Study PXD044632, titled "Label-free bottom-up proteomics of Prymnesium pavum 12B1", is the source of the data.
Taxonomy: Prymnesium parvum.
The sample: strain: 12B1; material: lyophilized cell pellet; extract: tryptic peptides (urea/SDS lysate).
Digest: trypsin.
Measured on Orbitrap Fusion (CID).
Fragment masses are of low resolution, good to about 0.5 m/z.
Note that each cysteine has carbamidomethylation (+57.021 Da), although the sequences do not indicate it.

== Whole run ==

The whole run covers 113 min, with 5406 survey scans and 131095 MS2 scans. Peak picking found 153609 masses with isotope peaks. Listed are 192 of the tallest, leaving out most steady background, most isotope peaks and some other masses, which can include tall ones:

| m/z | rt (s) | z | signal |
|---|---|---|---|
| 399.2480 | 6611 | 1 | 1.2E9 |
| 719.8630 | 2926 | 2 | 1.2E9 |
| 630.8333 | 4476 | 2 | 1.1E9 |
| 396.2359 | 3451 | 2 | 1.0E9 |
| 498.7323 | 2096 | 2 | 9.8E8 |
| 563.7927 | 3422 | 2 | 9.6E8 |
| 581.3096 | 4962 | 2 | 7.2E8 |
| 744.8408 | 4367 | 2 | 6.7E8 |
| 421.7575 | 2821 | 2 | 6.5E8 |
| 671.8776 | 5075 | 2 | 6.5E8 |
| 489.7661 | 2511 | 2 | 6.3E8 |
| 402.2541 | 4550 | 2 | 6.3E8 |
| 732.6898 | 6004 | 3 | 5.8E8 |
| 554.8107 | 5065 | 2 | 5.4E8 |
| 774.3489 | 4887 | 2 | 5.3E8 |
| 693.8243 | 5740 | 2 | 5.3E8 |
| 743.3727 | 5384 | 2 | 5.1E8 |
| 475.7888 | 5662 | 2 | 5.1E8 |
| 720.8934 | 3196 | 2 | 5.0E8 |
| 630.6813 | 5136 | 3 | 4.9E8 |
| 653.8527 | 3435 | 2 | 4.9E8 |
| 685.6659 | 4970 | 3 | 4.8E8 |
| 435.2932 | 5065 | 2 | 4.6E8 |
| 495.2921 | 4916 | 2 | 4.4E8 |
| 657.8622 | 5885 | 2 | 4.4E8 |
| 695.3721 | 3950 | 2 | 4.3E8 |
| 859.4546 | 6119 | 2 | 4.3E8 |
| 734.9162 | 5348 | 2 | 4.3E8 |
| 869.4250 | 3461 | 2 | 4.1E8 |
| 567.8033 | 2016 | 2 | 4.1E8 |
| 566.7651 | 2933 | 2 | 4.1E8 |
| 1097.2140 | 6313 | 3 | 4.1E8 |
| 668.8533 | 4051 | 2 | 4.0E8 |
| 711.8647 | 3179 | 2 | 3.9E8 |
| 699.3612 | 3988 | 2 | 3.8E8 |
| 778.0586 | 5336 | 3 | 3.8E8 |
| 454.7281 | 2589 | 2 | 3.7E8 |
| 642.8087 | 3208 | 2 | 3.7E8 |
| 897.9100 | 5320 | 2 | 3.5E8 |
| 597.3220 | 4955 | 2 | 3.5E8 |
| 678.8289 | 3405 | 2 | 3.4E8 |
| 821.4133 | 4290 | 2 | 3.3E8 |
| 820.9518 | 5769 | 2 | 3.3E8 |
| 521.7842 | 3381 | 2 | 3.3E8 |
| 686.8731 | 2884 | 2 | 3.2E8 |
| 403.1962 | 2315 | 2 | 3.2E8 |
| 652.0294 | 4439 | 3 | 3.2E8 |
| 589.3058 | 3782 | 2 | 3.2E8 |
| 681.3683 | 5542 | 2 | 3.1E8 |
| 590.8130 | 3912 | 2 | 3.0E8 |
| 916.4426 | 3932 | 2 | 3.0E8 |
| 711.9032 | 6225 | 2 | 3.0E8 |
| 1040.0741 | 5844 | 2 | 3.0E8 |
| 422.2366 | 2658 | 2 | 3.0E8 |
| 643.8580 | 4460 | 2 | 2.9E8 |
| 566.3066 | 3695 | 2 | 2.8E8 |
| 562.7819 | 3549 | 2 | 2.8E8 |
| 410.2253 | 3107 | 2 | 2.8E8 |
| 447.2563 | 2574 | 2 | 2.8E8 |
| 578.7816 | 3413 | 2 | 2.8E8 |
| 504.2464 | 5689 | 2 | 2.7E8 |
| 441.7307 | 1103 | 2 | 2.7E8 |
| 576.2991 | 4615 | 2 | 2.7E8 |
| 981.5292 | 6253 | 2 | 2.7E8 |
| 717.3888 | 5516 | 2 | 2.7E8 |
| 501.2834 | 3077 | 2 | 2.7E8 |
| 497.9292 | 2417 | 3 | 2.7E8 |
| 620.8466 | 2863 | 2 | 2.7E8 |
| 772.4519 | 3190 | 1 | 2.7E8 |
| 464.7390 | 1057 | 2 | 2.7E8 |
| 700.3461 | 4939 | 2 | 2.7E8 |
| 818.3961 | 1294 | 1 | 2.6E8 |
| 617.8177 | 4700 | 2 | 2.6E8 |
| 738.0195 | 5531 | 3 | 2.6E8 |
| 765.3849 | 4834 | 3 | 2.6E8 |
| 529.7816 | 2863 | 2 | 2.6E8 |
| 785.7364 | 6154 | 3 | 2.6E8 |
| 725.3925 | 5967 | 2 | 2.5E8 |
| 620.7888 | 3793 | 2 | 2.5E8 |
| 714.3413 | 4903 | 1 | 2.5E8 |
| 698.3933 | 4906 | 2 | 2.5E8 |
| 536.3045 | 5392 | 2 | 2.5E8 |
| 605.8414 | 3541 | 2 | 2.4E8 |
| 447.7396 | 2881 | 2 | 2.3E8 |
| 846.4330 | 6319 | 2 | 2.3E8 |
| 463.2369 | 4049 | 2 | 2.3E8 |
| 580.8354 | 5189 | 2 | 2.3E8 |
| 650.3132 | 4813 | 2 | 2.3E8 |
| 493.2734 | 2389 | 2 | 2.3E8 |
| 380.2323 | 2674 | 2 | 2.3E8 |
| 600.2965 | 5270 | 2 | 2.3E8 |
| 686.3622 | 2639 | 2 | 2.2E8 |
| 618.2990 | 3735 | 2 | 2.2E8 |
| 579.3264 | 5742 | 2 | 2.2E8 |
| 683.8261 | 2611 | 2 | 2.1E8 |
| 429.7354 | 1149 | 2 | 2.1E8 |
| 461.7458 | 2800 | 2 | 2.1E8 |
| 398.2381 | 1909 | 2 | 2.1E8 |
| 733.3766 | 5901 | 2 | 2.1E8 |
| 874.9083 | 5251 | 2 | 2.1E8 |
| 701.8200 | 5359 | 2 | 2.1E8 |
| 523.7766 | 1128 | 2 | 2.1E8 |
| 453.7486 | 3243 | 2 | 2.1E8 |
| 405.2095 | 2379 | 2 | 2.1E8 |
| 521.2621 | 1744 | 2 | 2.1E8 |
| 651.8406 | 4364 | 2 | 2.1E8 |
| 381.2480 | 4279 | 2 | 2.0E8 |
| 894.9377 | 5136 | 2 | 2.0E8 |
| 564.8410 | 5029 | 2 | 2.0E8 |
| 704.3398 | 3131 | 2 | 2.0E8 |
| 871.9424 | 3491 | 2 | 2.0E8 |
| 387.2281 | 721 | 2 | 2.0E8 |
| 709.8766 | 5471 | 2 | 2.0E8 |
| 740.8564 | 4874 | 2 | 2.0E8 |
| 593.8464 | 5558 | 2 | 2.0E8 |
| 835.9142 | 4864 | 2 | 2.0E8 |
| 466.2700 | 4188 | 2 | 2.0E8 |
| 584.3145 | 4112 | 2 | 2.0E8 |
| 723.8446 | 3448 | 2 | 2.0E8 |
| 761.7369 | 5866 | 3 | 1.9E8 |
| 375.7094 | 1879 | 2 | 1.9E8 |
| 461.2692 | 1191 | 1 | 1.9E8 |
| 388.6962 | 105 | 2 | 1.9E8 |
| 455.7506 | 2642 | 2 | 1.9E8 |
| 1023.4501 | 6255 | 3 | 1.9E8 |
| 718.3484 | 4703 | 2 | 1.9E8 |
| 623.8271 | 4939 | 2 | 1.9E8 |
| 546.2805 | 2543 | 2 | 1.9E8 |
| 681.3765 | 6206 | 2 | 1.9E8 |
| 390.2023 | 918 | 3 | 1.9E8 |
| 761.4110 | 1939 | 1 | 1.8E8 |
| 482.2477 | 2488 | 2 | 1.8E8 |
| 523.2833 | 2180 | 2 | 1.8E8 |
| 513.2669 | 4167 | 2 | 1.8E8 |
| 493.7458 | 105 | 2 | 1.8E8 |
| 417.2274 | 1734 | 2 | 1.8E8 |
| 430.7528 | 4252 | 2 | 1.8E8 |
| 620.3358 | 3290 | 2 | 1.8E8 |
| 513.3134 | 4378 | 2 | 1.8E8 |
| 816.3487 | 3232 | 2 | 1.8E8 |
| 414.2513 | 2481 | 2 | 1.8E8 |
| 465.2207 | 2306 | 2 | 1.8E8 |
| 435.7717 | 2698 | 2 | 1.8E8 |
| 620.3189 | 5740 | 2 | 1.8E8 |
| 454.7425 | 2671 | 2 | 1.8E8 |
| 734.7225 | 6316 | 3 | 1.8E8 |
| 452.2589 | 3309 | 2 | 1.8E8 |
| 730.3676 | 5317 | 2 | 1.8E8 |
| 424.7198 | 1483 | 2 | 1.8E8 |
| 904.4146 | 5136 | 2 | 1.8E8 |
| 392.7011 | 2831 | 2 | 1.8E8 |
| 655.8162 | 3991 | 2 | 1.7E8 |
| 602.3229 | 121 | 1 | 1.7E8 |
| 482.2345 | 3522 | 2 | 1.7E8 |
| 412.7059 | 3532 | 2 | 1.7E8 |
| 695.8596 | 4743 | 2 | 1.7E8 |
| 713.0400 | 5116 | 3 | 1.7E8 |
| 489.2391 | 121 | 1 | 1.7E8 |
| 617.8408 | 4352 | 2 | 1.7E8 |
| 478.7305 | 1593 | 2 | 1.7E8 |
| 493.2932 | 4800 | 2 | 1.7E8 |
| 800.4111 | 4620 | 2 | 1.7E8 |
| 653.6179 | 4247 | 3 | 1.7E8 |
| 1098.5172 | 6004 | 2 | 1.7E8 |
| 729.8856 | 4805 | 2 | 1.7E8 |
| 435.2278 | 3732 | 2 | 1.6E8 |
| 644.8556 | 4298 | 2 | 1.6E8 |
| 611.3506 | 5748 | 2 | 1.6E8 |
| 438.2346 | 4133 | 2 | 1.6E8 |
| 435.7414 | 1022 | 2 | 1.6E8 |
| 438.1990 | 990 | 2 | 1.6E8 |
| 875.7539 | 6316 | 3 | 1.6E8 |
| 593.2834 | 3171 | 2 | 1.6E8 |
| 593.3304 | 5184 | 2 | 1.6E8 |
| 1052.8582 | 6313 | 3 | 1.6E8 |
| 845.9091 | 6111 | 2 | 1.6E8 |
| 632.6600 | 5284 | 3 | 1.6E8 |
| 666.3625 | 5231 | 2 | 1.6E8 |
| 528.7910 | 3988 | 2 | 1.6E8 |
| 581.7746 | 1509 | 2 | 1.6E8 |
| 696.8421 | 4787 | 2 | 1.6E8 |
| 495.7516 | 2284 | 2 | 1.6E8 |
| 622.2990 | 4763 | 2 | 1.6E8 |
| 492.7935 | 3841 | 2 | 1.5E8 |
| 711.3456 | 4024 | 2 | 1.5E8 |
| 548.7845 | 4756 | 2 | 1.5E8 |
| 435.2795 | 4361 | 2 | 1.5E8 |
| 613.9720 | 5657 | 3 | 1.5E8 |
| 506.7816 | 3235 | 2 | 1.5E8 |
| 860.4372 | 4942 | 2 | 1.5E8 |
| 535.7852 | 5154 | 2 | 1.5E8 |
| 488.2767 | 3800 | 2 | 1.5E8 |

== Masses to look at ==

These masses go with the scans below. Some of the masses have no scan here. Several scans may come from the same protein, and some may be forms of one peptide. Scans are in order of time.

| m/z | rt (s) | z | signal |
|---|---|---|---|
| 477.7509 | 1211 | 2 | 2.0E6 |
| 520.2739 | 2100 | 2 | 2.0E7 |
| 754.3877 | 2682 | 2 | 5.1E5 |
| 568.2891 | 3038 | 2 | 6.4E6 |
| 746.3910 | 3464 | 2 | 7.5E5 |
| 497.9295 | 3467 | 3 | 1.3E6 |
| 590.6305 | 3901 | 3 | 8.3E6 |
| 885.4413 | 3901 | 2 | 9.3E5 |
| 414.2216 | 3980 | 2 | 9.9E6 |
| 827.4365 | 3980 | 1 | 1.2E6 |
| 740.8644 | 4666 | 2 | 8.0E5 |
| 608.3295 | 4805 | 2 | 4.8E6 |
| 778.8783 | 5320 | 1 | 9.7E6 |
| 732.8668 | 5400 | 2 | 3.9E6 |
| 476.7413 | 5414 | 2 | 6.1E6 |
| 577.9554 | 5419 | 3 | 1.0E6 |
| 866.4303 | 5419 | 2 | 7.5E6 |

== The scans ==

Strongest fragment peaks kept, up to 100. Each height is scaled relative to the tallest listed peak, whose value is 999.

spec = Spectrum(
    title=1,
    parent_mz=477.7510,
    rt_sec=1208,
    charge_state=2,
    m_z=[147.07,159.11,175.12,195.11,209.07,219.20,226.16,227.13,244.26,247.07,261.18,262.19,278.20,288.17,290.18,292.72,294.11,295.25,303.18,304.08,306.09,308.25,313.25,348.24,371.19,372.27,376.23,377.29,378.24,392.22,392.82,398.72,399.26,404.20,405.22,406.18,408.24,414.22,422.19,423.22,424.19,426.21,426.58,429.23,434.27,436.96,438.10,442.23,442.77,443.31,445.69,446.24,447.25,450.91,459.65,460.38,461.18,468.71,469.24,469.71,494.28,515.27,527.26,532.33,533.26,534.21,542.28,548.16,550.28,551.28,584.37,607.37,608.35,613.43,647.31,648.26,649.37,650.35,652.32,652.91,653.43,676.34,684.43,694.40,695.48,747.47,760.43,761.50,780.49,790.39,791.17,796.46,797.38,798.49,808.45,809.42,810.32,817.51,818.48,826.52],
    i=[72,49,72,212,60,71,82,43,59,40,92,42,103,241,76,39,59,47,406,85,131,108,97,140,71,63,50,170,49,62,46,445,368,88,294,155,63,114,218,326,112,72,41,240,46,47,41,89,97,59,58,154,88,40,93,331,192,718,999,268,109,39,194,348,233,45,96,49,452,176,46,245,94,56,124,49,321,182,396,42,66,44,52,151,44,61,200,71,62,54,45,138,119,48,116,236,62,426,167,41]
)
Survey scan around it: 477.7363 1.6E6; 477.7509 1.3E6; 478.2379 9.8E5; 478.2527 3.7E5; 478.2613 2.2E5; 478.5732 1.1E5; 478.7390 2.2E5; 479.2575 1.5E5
Shortlist:
- HGIDALSNK	0.99
Ion assignments: {"y1": 147.07, "b2": 195.11, "y2": 261.18, "b3-H2O": 290.18, "b3": 308.25, "y3": 348.24, "b4-H2O": 405.22, "b4": 423.22, "b4 iso1": 424.19, "prec-H2O²⁺": 469.24, "b5": 494.28, "y5-NH3": 515.27, "y5": 532.33, "b6": 607.37, "b6 iso1": 608.35, "y6": 647.31, "y6 iso1": 648.26, "b7-H2O": 676.34, "b7": 694.40, "b7 iso1": 695.48, "y7": 760.43, "y7 iso1": 761.50, "b8-H2O": 790.39, "b8": 808.45, "y8": 817.51, "y8 iso1": 818.48}

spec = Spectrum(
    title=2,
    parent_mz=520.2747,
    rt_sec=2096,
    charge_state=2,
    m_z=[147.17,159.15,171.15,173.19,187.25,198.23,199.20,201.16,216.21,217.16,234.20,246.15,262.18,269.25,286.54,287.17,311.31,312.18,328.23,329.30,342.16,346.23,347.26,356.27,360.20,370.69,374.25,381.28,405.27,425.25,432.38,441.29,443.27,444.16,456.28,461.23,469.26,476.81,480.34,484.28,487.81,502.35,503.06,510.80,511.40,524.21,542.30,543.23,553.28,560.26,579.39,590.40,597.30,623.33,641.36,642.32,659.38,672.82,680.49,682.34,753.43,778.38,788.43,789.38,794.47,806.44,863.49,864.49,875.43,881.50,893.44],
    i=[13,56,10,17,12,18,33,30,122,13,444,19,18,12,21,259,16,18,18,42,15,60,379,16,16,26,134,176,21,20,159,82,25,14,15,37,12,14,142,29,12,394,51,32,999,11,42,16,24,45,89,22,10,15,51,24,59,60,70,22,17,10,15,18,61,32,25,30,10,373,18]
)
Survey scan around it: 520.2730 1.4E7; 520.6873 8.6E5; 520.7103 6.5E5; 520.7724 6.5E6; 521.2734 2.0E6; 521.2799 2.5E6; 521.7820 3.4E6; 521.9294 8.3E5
Shortlist:
- SASNTVVFSK	0.90
Ion assignments: {"b2": 159.15, "y2-H2O": 216.21, "y2": 234.20, "y3": 381.28, "y8-H2O²⁺": 432.38, "y8²⁺": 441.29, "b5-H2O": 443.27, "b5": 461.23, "y4": 480.34, "prec-H2O²⁺": 511.40, "b6-H2O": 542.30, "b6": 560.26, "y5": 579.39, "b7-H2O": 641.36, "b7": 659.38, "y6": 680.49, "y7": 794.47, "b8": 806.44, "y8-H2O": 863.49, "y8-NH3": 864.49, "y8": 881.50}

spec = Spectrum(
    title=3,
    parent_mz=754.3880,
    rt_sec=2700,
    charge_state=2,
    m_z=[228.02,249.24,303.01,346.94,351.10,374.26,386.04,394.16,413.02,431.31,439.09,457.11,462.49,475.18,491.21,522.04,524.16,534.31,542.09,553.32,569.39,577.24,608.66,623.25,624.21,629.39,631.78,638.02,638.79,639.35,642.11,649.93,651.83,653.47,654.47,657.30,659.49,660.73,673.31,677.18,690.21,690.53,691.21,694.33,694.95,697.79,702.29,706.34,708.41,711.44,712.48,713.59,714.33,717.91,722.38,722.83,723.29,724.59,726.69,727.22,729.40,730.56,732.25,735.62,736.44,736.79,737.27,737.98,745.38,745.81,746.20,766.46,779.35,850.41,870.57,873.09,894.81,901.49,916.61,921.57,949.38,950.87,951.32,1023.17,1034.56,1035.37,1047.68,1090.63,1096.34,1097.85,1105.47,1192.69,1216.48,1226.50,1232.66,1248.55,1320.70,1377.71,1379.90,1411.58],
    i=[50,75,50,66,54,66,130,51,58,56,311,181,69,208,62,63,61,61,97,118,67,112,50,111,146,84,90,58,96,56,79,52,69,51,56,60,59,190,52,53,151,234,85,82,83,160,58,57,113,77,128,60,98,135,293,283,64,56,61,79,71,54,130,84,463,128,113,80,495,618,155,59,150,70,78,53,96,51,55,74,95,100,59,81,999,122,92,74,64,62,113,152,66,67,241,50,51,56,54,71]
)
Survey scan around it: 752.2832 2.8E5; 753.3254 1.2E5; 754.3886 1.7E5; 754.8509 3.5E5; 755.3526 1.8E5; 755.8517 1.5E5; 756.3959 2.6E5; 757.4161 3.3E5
Shortlist:
- KM[+15.9949]GEAAASAITSNLK	0.90
Ion assignments: {"y3": 374.26, "y14²⁺": 690.53, "y7-NH3": 729.40, "prec-H2O²⁺": 745.81, "b11": 1047.68, "y13": 1232.66, "b13": 1248.55}

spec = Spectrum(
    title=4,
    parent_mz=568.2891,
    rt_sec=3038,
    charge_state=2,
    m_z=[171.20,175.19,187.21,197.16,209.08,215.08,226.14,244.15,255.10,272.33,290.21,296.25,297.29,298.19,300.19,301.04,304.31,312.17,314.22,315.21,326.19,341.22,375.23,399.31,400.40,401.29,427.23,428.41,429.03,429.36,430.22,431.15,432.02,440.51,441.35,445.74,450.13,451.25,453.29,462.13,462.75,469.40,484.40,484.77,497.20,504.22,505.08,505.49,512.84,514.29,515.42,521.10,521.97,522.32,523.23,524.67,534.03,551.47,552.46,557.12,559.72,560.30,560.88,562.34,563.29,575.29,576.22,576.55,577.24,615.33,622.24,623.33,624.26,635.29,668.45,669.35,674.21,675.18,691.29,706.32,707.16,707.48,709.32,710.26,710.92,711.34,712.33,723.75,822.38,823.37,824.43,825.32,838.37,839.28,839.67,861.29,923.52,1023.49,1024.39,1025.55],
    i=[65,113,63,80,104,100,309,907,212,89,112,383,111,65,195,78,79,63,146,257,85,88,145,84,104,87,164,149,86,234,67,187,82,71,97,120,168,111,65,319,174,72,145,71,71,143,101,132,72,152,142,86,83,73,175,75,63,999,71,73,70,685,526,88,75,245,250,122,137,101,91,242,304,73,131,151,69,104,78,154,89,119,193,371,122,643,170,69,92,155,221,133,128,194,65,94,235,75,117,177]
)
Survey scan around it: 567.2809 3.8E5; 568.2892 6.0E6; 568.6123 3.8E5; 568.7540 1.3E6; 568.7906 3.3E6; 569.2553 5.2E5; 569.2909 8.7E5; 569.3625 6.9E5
Shortlist:
- LTVLSTACDR	0.90
Ion assignments: {"y1": 175.19, "a2": 187.21, "b2-H2O": 197.16, "b2": 215.08, "y2": 290.21, "b3-H2O": 296.25, "b3": 314.22, "a4": 399.31, "b4": 427.23, "y3": 450.13, "y4-NH3": 504.22, "b5": 514.29, "y4": 521.10, "b6": 615.33, "y5": 622.24, "b7-H2O": 668.45, "y6-H2O": 691.29, "y6": 709.32, "y7": 822.38}

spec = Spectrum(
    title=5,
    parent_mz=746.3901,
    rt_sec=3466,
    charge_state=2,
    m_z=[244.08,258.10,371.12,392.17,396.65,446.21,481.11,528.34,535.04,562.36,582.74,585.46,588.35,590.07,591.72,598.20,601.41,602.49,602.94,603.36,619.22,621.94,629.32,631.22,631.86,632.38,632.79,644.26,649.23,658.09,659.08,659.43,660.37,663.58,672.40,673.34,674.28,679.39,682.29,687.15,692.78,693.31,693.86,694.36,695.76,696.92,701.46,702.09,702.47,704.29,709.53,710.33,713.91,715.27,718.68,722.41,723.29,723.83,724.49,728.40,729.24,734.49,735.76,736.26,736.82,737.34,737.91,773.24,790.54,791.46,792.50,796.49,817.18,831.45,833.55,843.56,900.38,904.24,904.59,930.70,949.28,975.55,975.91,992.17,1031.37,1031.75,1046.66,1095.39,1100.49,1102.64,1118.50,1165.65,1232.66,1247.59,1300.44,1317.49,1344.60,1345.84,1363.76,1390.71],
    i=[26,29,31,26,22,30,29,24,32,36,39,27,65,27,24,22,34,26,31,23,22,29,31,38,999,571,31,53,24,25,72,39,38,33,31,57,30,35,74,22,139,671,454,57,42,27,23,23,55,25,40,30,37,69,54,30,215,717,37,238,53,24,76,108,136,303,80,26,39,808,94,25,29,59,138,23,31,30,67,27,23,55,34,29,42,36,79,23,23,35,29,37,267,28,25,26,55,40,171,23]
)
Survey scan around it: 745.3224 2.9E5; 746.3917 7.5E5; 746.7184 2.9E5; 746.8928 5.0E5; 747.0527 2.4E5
Shortlist:
- KMGEAAASAITSNLK	0.99
Ion assignments: {"b4": 446.21, "y5": 562.36, "b6": 588.35, "b7": 659.43, "b8-H2O": 728.40, "b8-H2O iso1": 729.24, "prec-H2O²⁺": 737.34, "y8": 833.55, "y9": 904.59, "y10": 975.55, "y11": 1046.66, "y13 or b13": 1232.66, "y14": 1363.76}

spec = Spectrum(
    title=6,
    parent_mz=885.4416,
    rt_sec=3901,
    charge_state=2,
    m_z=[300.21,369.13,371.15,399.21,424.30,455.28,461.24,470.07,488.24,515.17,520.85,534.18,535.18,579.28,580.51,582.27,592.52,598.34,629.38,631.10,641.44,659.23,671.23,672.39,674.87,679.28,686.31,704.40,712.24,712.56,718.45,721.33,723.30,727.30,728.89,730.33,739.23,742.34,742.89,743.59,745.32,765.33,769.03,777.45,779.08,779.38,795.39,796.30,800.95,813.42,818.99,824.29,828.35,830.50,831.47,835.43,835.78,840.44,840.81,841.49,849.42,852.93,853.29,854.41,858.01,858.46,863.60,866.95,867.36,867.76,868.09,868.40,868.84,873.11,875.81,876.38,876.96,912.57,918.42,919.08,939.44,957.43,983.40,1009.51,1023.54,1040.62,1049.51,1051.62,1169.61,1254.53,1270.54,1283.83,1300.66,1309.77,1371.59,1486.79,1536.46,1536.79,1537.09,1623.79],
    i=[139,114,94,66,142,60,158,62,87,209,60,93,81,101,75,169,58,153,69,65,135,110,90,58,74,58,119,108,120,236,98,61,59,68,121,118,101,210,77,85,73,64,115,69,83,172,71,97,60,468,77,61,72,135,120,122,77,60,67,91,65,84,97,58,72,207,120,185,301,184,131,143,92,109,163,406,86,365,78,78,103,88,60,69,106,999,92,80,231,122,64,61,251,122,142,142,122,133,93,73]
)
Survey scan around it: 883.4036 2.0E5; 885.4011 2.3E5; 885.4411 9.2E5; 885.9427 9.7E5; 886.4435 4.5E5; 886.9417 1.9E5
Shortlist:
- VLADAMEGAVTNHNISK	0.99
Ion assignments: {"b4": 399.21, "y4": 461.24, "y10²⁺": 520.85, "y5": 598.34, "y13²⁺": 686.31, "b7": 730.33, "b15²⁺": 769.03, "y15²⁺": 779.38, "y7-H2O": 795.39, "y7": 813.42, "b9-H2O": 840.44, "b9": 858.46, "prec-H2O²⁺": 876.38, "y8": 912.57, "b10-H2O": 939.44, "b10": 957.43, "y10-NH3": 1023.54, "y10": 1040.62, "y11": 1169.61, "y12": 1300.66, "b13": 1309.77, "y13": 1371.59, "y14": 1486.79, "b15": 1536.79, "b16": 1623.79}

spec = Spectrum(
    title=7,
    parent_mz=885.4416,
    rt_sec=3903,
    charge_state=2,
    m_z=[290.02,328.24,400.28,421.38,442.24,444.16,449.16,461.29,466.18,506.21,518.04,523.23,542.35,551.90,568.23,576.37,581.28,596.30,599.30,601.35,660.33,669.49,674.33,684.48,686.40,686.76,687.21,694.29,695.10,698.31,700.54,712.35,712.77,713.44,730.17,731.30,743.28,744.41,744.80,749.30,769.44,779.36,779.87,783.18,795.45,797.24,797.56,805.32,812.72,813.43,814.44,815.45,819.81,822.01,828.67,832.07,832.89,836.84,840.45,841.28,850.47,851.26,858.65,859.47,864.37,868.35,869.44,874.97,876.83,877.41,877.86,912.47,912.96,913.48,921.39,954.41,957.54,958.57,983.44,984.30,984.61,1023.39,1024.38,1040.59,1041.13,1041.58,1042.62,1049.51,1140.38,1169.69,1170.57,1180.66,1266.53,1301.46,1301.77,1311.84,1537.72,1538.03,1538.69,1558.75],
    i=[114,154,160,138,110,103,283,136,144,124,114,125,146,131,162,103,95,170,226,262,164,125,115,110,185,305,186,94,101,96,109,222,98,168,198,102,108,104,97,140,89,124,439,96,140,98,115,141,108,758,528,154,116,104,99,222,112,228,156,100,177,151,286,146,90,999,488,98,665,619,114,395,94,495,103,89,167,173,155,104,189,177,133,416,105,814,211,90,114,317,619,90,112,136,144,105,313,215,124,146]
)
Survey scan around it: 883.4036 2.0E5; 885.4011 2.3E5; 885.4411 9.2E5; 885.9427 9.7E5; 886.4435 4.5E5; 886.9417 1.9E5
Same precursor as scan 6 and at about the same time. Recurring here: that scan's b10, y4, y7, y8, y10, y11, y13²⁺ and y15²⁺.
Shortlist:
- VLADAMEGAVTNHNISK	0.99
Ion assignments: {"a5": 442.24, "y4": 461.29, "y5-NH3": 581.28, "b6": 601.35, "y13²⁺": 686.76, "y6 or b7-H2O": 712.35, "y15²⁺": 779.87, "y7-H2O": 795.45, "y7": 813.43, "b9-H2O": 840.45, "b9-H2O iso1": 841.28, "prec-H2O²⁺": 876.83, "prec-NH3²⁺": 877.41, "y8": 912.47, "b10": 957.54, "y9": 983.44, "y9 iso1": 984.30, "y10": 1040.59, "y11": 1169.69}

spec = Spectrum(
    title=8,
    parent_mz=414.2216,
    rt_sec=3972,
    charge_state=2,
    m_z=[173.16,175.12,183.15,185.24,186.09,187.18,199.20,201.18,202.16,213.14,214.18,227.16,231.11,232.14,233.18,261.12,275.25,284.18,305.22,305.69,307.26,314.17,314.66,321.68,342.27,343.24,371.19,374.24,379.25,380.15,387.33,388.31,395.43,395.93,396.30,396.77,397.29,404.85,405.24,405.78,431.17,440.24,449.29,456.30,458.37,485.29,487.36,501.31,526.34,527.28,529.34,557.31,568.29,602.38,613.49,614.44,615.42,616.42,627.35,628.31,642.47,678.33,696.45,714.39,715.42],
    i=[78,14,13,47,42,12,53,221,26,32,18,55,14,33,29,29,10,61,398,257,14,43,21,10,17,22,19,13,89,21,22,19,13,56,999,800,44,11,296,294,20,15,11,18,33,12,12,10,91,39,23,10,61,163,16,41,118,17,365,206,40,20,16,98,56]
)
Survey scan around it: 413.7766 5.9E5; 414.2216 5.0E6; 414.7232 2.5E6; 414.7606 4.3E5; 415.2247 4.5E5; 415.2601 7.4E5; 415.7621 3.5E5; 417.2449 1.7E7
Shortlist:
- ISTFFGR	0.99
Ion assignments: {"a2": 173.16, "b2": 201.18, "y2": 232.14, "b3-H2O": 284.18, "y5-H2O²⁺": 305.22, "y5²⁺": 314.17, "y3": 379.25, "y3 iso1": 380.15, "prec-H2O²⁺": 405.24, "y4": 526.34, "y4 iso1": 527.28, "y5": 627.35, "y6": 714.39, "y6 iso1": 715.42}

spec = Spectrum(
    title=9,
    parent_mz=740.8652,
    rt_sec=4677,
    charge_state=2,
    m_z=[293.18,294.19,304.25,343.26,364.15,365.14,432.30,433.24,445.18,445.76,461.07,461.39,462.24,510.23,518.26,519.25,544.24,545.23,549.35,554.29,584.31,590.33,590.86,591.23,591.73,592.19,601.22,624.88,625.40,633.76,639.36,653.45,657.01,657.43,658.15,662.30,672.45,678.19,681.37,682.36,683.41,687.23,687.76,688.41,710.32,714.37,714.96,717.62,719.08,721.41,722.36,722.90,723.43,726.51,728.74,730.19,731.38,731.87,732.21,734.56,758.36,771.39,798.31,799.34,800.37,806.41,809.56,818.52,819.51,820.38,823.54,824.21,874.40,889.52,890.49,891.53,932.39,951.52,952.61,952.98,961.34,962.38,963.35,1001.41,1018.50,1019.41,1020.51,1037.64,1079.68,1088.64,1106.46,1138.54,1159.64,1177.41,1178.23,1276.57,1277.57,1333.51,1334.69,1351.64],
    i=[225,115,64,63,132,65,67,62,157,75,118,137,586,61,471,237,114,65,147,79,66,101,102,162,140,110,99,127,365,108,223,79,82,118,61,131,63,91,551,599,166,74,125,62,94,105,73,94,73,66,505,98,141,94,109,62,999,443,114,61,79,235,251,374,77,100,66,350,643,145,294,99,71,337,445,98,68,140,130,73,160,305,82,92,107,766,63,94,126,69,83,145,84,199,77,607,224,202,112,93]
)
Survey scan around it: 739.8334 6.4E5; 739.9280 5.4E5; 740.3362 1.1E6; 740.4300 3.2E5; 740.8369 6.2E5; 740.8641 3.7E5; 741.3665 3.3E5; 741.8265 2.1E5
Shortlist:
- GCALQAAM[+15.9949]LSPAFK	0.99
Ion assignments: {"y4-NH3": 445.18, "y4": 462.24, "y5": 549.35, "b6-NH3": 584.31, "b6": 601.22, "y6": 662.30, "b7": 672.45, "prec-H2O²⁺": 731.38, "y7": 809.56, "b8": 819.51, "b8 iso1": 820.38, "b9": 932.39, "y9": 951.52, "b10-H2O": 1001.41, "b10": 1019.41, "b10 iso1": 1020.51, "y10": 1079.68}

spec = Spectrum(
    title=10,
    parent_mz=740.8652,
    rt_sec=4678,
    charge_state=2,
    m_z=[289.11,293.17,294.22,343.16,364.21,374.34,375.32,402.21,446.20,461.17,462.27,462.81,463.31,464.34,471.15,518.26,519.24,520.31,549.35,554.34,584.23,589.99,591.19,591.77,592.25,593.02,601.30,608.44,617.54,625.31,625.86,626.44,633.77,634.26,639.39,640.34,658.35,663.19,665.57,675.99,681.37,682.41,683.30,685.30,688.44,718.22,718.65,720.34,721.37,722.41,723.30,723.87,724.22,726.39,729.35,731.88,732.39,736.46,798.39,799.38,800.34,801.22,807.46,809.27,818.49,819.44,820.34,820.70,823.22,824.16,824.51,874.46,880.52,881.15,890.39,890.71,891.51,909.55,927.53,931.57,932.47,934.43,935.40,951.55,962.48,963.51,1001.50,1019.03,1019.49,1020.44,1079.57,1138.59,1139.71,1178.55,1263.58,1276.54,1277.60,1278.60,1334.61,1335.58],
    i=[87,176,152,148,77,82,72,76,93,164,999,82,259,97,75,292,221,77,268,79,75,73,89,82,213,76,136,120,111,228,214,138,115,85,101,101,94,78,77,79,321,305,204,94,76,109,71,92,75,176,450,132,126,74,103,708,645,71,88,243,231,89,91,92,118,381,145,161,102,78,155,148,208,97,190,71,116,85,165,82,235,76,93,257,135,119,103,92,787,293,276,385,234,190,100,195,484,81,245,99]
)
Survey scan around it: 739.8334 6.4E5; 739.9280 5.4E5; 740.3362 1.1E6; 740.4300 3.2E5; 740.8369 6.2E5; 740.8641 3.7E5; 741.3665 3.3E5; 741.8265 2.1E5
The same precursor as scan 9 and at about the same time. Recurring here: scan 9's b6, b8, b9, b10, y4, y5, y9 and y10.
Shortlist:
- GCALQAAM[+15.9949]LSPAFK	0.99
Ion assignments: {"b3": 289.11, "y2": 294.22, "b4": 402.21, "y4": 462.27, "y5": 549.35, "b6-NH3": 584.23, "b6": 601.30, "prec-H2O²⁺": 731.88, "b8": 819.44, "b8 iso1": 820.34, "y8": 880.52, "b9": 932.47, "y9-NH3": 934.43, "y9": 951.55, "b10-H2O": 1001.50, "b10": 1019.49, "b10 iso1": 1020.44, "y10": 1079.57, "y12": 1263.58, "b13": 1334.61, "b13 iso1": 1335.58}

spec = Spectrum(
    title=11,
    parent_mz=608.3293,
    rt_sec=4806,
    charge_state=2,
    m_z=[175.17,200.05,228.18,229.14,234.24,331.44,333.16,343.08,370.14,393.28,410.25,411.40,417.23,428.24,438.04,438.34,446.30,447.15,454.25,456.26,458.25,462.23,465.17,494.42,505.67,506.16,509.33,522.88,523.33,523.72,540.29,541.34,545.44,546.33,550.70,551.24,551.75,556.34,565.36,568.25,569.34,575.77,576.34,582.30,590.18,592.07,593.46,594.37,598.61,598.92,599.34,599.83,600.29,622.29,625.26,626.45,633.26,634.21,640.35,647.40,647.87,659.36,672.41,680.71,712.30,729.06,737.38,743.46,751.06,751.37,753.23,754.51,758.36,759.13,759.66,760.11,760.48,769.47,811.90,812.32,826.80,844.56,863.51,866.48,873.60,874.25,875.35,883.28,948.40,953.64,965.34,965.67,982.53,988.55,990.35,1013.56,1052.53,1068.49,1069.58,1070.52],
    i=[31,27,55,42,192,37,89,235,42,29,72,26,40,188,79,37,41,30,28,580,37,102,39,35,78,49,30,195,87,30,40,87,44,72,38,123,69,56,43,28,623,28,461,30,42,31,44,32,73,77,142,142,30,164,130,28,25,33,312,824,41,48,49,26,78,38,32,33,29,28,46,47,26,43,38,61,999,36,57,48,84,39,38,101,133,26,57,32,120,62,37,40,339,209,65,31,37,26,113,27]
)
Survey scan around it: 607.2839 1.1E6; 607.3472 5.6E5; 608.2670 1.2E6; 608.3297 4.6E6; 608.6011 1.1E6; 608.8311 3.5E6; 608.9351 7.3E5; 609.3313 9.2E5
Shortlist:
- GGIDILANEVSK	0.99
Ion assignments: {"b3": 228.18, "y2": 234.24, "y3": 333.16, "b4": 343.08, "a5": 428.24, "b5-H2O": 438.34, "b5": 456.26, "y4": 462.23, "a6": 541.34, "y10²⁺ or b6-H2O": 551.24, "b6": 569.34, "y5": 576.34, "prec-H2O²⁺": 599.34, "b7-H2O": 622.29, "b7": 640.35, "y6": 647.40, "b8-NH3": 737.38, "y7-NH3": 743.46, "b8": 754.51, "y7": 760.48, "b9-NH3": 866.48, "y8": 873.60, "b10": 982.53, "y9": 988.55, "b11-NH3": 1052.53, "b11": 1069.58, "b11 iso1": 1070.52}

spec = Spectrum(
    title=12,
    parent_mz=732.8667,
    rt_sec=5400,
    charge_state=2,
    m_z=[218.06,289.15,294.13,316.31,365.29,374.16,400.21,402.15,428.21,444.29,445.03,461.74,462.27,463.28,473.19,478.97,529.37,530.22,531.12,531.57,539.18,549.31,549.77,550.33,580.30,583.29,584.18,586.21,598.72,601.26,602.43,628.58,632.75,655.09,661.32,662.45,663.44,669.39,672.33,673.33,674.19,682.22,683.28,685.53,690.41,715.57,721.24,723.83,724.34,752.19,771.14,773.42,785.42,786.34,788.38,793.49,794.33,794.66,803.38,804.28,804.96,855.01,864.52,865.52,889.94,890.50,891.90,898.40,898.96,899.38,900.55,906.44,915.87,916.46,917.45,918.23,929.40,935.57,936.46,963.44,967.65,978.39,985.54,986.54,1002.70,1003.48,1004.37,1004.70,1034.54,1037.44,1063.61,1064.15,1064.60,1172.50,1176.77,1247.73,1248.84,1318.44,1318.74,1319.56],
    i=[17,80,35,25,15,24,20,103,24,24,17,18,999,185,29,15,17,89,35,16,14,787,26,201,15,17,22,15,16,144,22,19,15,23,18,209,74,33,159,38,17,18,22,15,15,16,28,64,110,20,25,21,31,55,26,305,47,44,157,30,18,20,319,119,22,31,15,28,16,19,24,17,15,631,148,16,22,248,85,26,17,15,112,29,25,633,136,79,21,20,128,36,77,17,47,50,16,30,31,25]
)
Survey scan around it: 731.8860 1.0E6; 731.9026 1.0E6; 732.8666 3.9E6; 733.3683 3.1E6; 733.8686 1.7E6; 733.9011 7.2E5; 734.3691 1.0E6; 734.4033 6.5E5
Relative to scan 9, this peptide measures about 16.00 Da lighter. The peaks in common include scan 9's b6, b7, y4, y5 and y6. Shifted by that mass: that scan's b8 to 803.38, b9 to 916.46, b10 to 1003.48, y7 to 793.49, y9 to 935.57.
Shortlist:
- GCALQAAMLSPAFK	0.99
Ion assignments: {"b3": 289.15, "y2": 294.13, "y3": 365.29, "a4": 374.16, "b4": 402.15, "y4-H2O": 444.29, "y4": 462.27, "y4 iso1": 463.28, "b5": 530.22, "b5 iso1": 531.12, "y5": 549.31, "b6-NH3": 584.18, "b6": 601.26, "b6 iso1": 602.43, "y6": 662.45, "y6 iso1": 663.44, "b7": 672.33, "b7 iso1": 673.33, "b8-H2O": 785.42, "b8-NH3": 786.34, "y7": 793.49, "y7 iso1": 794.33, "b8": 803.38, "b8 iso1": 804.28, "y8": 864.52, "y8 iso1": 865.52, "b9-H2O": 898.40, "b9": 916.46, "b9 iso1": 917.45, "y9": 935.57, "y9 iso1": 936.46, "b10-H2O": 985.54, "b10": 1003.48, "b10 iso1": 1004.37, "y10": 1063.61, "y11": 1176.77, "y12": 1247.73, "y12 iso1": 1248.84, "b13": 1318.74, "b13 iso1": 1319.56}

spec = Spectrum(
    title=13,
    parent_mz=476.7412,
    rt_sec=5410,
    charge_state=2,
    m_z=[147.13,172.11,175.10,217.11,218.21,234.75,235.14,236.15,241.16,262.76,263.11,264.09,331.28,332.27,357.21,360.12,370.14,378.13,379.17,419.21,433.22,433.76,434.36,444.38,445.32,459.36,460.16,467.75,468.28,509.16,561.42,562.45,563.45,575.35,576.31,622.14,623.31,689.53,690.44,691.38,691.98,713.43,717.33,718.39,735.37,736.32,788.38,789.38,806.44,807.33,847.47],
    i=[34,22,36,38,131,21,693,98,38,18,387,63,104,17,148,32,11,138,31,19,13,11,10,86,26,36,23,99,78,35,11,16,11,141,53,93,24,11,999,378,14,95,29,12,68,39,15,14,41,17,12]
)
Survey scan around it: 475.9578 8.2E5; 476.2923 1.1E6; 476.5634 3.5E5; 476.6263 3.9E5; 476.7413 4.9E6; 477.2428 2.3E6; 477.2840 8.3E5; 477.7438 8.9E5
Shortlist:
- DFDMLLAK	0.99
Ion assignments: {"y1": 147.13, "y2": 218.21, "a2": 235.14, "b2": 263.11, "y3": 331.28, "b3-H2O": 360.12, "b3": 378.13, "b3 iso1": 379.17, "y4": 444.38, "y4 iso1": 445.32, "prec-H2O²⁺": 467.75, "b4": 509.16, "y5": 575.35, "y5 iso1": 576.31, "b5": 622.14, "b5 iso1": 623.31, "y6": 690.44, "y6 iso1": 691.38, "b6-H2O": 717.33, "b6-H2O iso1": 718.39, "b6": 735.37, "b6 iso1": 736.32, "b7": 806.44, "b7 iso1": 807.33}

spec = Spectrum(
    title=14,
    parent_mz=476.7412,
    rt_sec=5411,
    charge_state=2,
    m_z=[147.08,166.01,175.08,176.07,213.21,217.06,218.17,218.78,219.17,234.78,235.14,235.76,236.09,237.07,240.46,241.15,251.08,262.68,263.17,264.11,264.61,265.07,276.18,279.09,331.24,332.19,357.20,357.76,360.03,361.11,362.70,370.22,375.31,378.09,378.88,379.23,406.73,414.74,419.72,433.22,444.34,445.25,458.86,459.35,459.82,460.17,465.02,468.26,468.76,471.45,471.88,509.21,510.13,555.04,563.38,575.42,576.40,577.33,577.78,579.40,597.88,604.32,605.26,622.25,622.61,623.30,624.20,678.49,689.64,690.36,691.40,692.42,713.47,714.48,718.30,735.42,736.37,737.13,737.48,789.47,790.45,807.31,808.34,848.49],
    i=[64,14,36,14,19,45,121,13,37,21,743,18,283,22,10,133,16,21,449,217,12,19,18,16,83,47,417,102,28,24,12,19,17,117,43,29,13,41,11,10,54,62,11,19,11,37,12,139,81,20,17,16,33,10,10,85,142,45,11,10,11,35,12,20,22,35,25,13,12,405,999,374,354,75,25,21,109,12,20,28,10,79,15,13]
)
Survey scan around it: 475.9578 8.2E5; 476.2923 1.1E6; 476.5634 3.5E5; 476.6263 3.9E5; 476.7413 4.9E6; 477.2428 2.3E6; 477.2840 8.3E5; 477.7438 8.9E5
The same precursor as scan 13 and at about the same time. Shared peaks include that scan's b3, b6, y1, y2, y3, y4, y5 and y6.
Shortlist:
- DFDMLLAK	0.99
Ion assignments: {"y1": 147.08, "y2": 218.17, "a2": 235.14, "b2": 263.17, "y3": 331.24, "b3": 378.09, "y4": 444.34, "y5": 575.42, "b5-H2O": 604.32, "b5-H2O iso1": 605.26, "y6": 690.36, "b6": 735.42}

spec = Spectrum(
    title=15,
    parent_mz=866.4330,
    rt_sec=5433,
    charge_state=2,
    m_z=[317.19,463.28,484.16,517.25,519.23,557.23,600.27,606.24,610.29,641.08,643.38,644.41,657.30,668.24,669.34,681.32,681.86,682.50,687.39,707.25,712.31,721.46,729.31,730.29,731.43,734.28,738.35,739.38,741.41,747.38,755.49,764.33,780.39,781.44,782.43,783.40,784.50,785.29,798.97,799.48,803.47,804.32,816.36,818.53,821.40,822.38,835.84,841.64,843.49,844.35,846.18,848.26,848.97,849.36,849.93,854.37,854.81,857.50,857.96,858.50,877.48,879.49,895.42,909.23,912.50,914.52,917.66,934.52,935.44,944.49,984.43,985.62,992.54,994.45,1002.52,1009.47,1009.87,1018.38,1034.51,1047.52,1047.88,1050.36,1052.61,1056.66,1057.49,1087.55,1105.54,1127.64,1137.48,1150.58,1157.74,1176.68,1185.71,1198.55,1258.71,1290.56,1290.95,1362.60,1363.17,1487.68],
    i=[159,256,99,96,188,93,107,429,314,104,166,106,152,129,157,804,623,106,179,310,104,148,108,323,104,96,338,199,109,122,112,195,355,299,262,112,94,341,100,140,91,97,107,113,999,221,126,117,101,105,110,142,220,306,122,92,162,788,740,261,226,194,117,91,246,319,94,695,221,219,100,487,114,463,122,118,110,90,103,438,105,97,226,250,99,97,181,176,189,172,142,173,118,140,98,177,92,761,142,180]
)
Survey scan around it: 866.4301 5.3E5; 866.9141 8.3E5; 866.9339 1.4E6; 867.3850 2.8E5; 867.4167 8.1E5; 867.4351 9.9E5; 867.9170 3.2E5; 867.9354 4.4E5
Shortlist:
- LMNDTTAAALSYGIYK	0.99
Ion assignments: {"y4-NH3": 463.28, "b5-H2O": 557.23, "y5": 643.38, "b7-H2O": 729.31, "y6": 730.29, "y6 iso1": 731.43, "b7": 747.38, "b8": 818.53, "y7": 843.49, "prec-H2O²⁺": 857.50, "y8": 914.52, "b10-H2O": 984.43, "y9": 985.62, "b10": 1002.52, "y10": 1056.66, "y10 iso1": 1057.49, "y11": 1157.74, "y12": 1258.71, "y14": 1487.68}

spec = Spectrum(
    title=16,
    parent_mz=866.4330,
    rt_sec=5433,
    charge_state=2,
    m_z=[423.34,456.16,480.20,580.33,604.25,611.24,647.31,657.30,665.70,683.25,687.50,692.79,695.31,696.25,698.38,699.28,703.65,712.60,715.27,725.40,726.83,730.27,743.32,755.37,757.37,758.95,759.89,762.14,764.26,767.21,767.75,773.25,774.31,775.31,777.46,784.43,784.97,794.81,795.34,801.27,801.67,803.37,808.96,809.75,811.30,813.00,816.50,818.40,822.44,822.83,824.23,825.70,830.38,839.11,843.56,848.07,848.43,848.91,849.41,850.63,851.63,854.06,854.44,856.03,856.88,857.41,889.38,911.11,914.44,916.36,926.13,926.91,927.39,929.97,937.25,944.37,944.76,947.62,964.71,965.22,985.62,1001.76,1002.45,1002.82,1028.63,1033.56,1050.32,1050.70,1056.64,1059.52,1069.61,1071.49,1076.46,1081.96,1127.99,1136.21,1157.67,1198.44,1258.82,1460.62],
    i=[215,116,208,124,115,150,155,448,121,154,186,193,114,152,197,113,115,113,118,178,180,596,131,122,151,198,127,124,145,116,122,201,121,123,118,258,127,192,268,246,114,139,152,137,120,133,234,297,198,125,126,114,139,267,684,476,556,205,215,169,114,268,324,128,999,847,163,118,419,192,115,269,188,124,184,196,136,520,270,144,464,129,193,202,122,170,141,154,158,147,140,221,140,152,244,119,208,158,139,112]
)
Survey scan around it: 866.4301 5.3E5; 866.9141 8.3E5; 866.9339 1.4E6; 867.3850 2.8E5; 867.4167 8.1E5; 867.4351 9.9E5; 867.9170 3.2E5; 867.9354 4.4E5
Same precursor as scan 15 and at about the same time. Recurring here: that scan's b8, b10, y7, y8, y9, y10, y11 and y12.
Shortlist:
- LMNDTTAAALSYGIYK	0.99
Ion assignments: {"y3": 423.34, "b4-H2O": 456.16, "y4": 480.20, "y13²⁺": 687.50, "y6 or b7-NH3": 730.27, "b8": 818.40, "y7": 843.56, "prec-H2O²⁺": 857.41, "b9": 889.38, "y8": 914.44, "y9": 985.62, "b10": 1002.45, "y10": 1056.64, "y11": 1157.67, "y12": 1258.82}

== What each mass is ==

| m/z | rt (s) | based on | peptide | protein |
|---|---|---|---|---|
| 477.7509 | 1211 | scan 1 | HGIDALSNK | Heat shock protein 70 (A0AB34IAS9) |
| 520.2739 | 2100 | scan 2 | SASNTVVFSK | Heat shock protein 70 (A0AB34IAS9) |
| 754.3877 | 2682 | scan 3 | KM[+15.9949]GEAAASAITSNLK | Heat shock protein 70 (A0AB34IAS9) |
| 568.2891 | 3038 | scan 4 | LTVLSTACDR | Heat shock protein 70 (A0AB34IAS9) |
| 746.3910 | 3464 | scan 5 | KMGEAAASAITSNLK | Heat shock protein 70 (A0AB34IAS9) |
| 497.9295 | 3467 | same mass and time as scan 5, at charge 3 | KMGEAAASAITSNLK | Heat shock protein 70 (A0AB34IAS9) |
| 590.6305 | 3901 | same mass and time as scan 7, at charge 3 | VLADAMEGAVTNHNISK | Heat shock protein 70 (A0AB34IAS9) |
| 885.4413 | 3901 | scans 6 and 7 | VLADAMEGAVTNHNISK | Heat shock protein 70 (A0AB34IAS9) |
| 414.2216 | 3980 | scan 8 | ISTFFGR | Heat shock protein 70 (A0AB34IAS9) |
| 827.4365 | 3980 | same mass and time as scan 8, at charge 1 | ISTFFGR | Heat shock protein 70 (A0AB34IAS9) |
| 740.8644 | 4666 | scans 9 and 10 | GCALQAAM[+15.9949]LSPAFK | Heat shock protein 70 (A0AB34IAS9) |
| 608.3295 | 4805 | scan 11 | GGIDILANEVSK | Heat shock protein 70 (A0AB34IAS9) |
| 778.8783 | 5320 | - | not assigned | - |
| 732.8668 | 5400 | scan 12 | GCALQAAMLSPAFK | Heat shock protein 70 (A0AB34IAS9) |
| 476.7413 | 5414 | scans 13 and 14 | DFDMLLAK | Heat shock protein 70 (A0AB34IAS9) |
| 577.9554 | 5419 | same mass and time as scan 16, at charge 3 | LMNDTTAAALSYGIYK | Heat shock protein 70 (A0AB34IAS9) |
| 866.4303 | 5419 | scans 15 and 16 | LMNDTTAAALSYGIYK | Heat shock protein 70 (A0AB34IAS9) |

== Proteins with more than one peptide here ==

- Scans 1, 2, 3, 4, 5, 6, 7, 8, 9, 10, 11, 12, 13, 14, 15 and 16: 10 peptides of Heat shock protein 70 (AB1Y20_014530, A0AB34IAS9). These scans cover residues 23-34, 49-63, 171-186, 219-228, 234-241, 251-259, 318-334, 356-362, 377-390 and 432-441 of its 851 residues.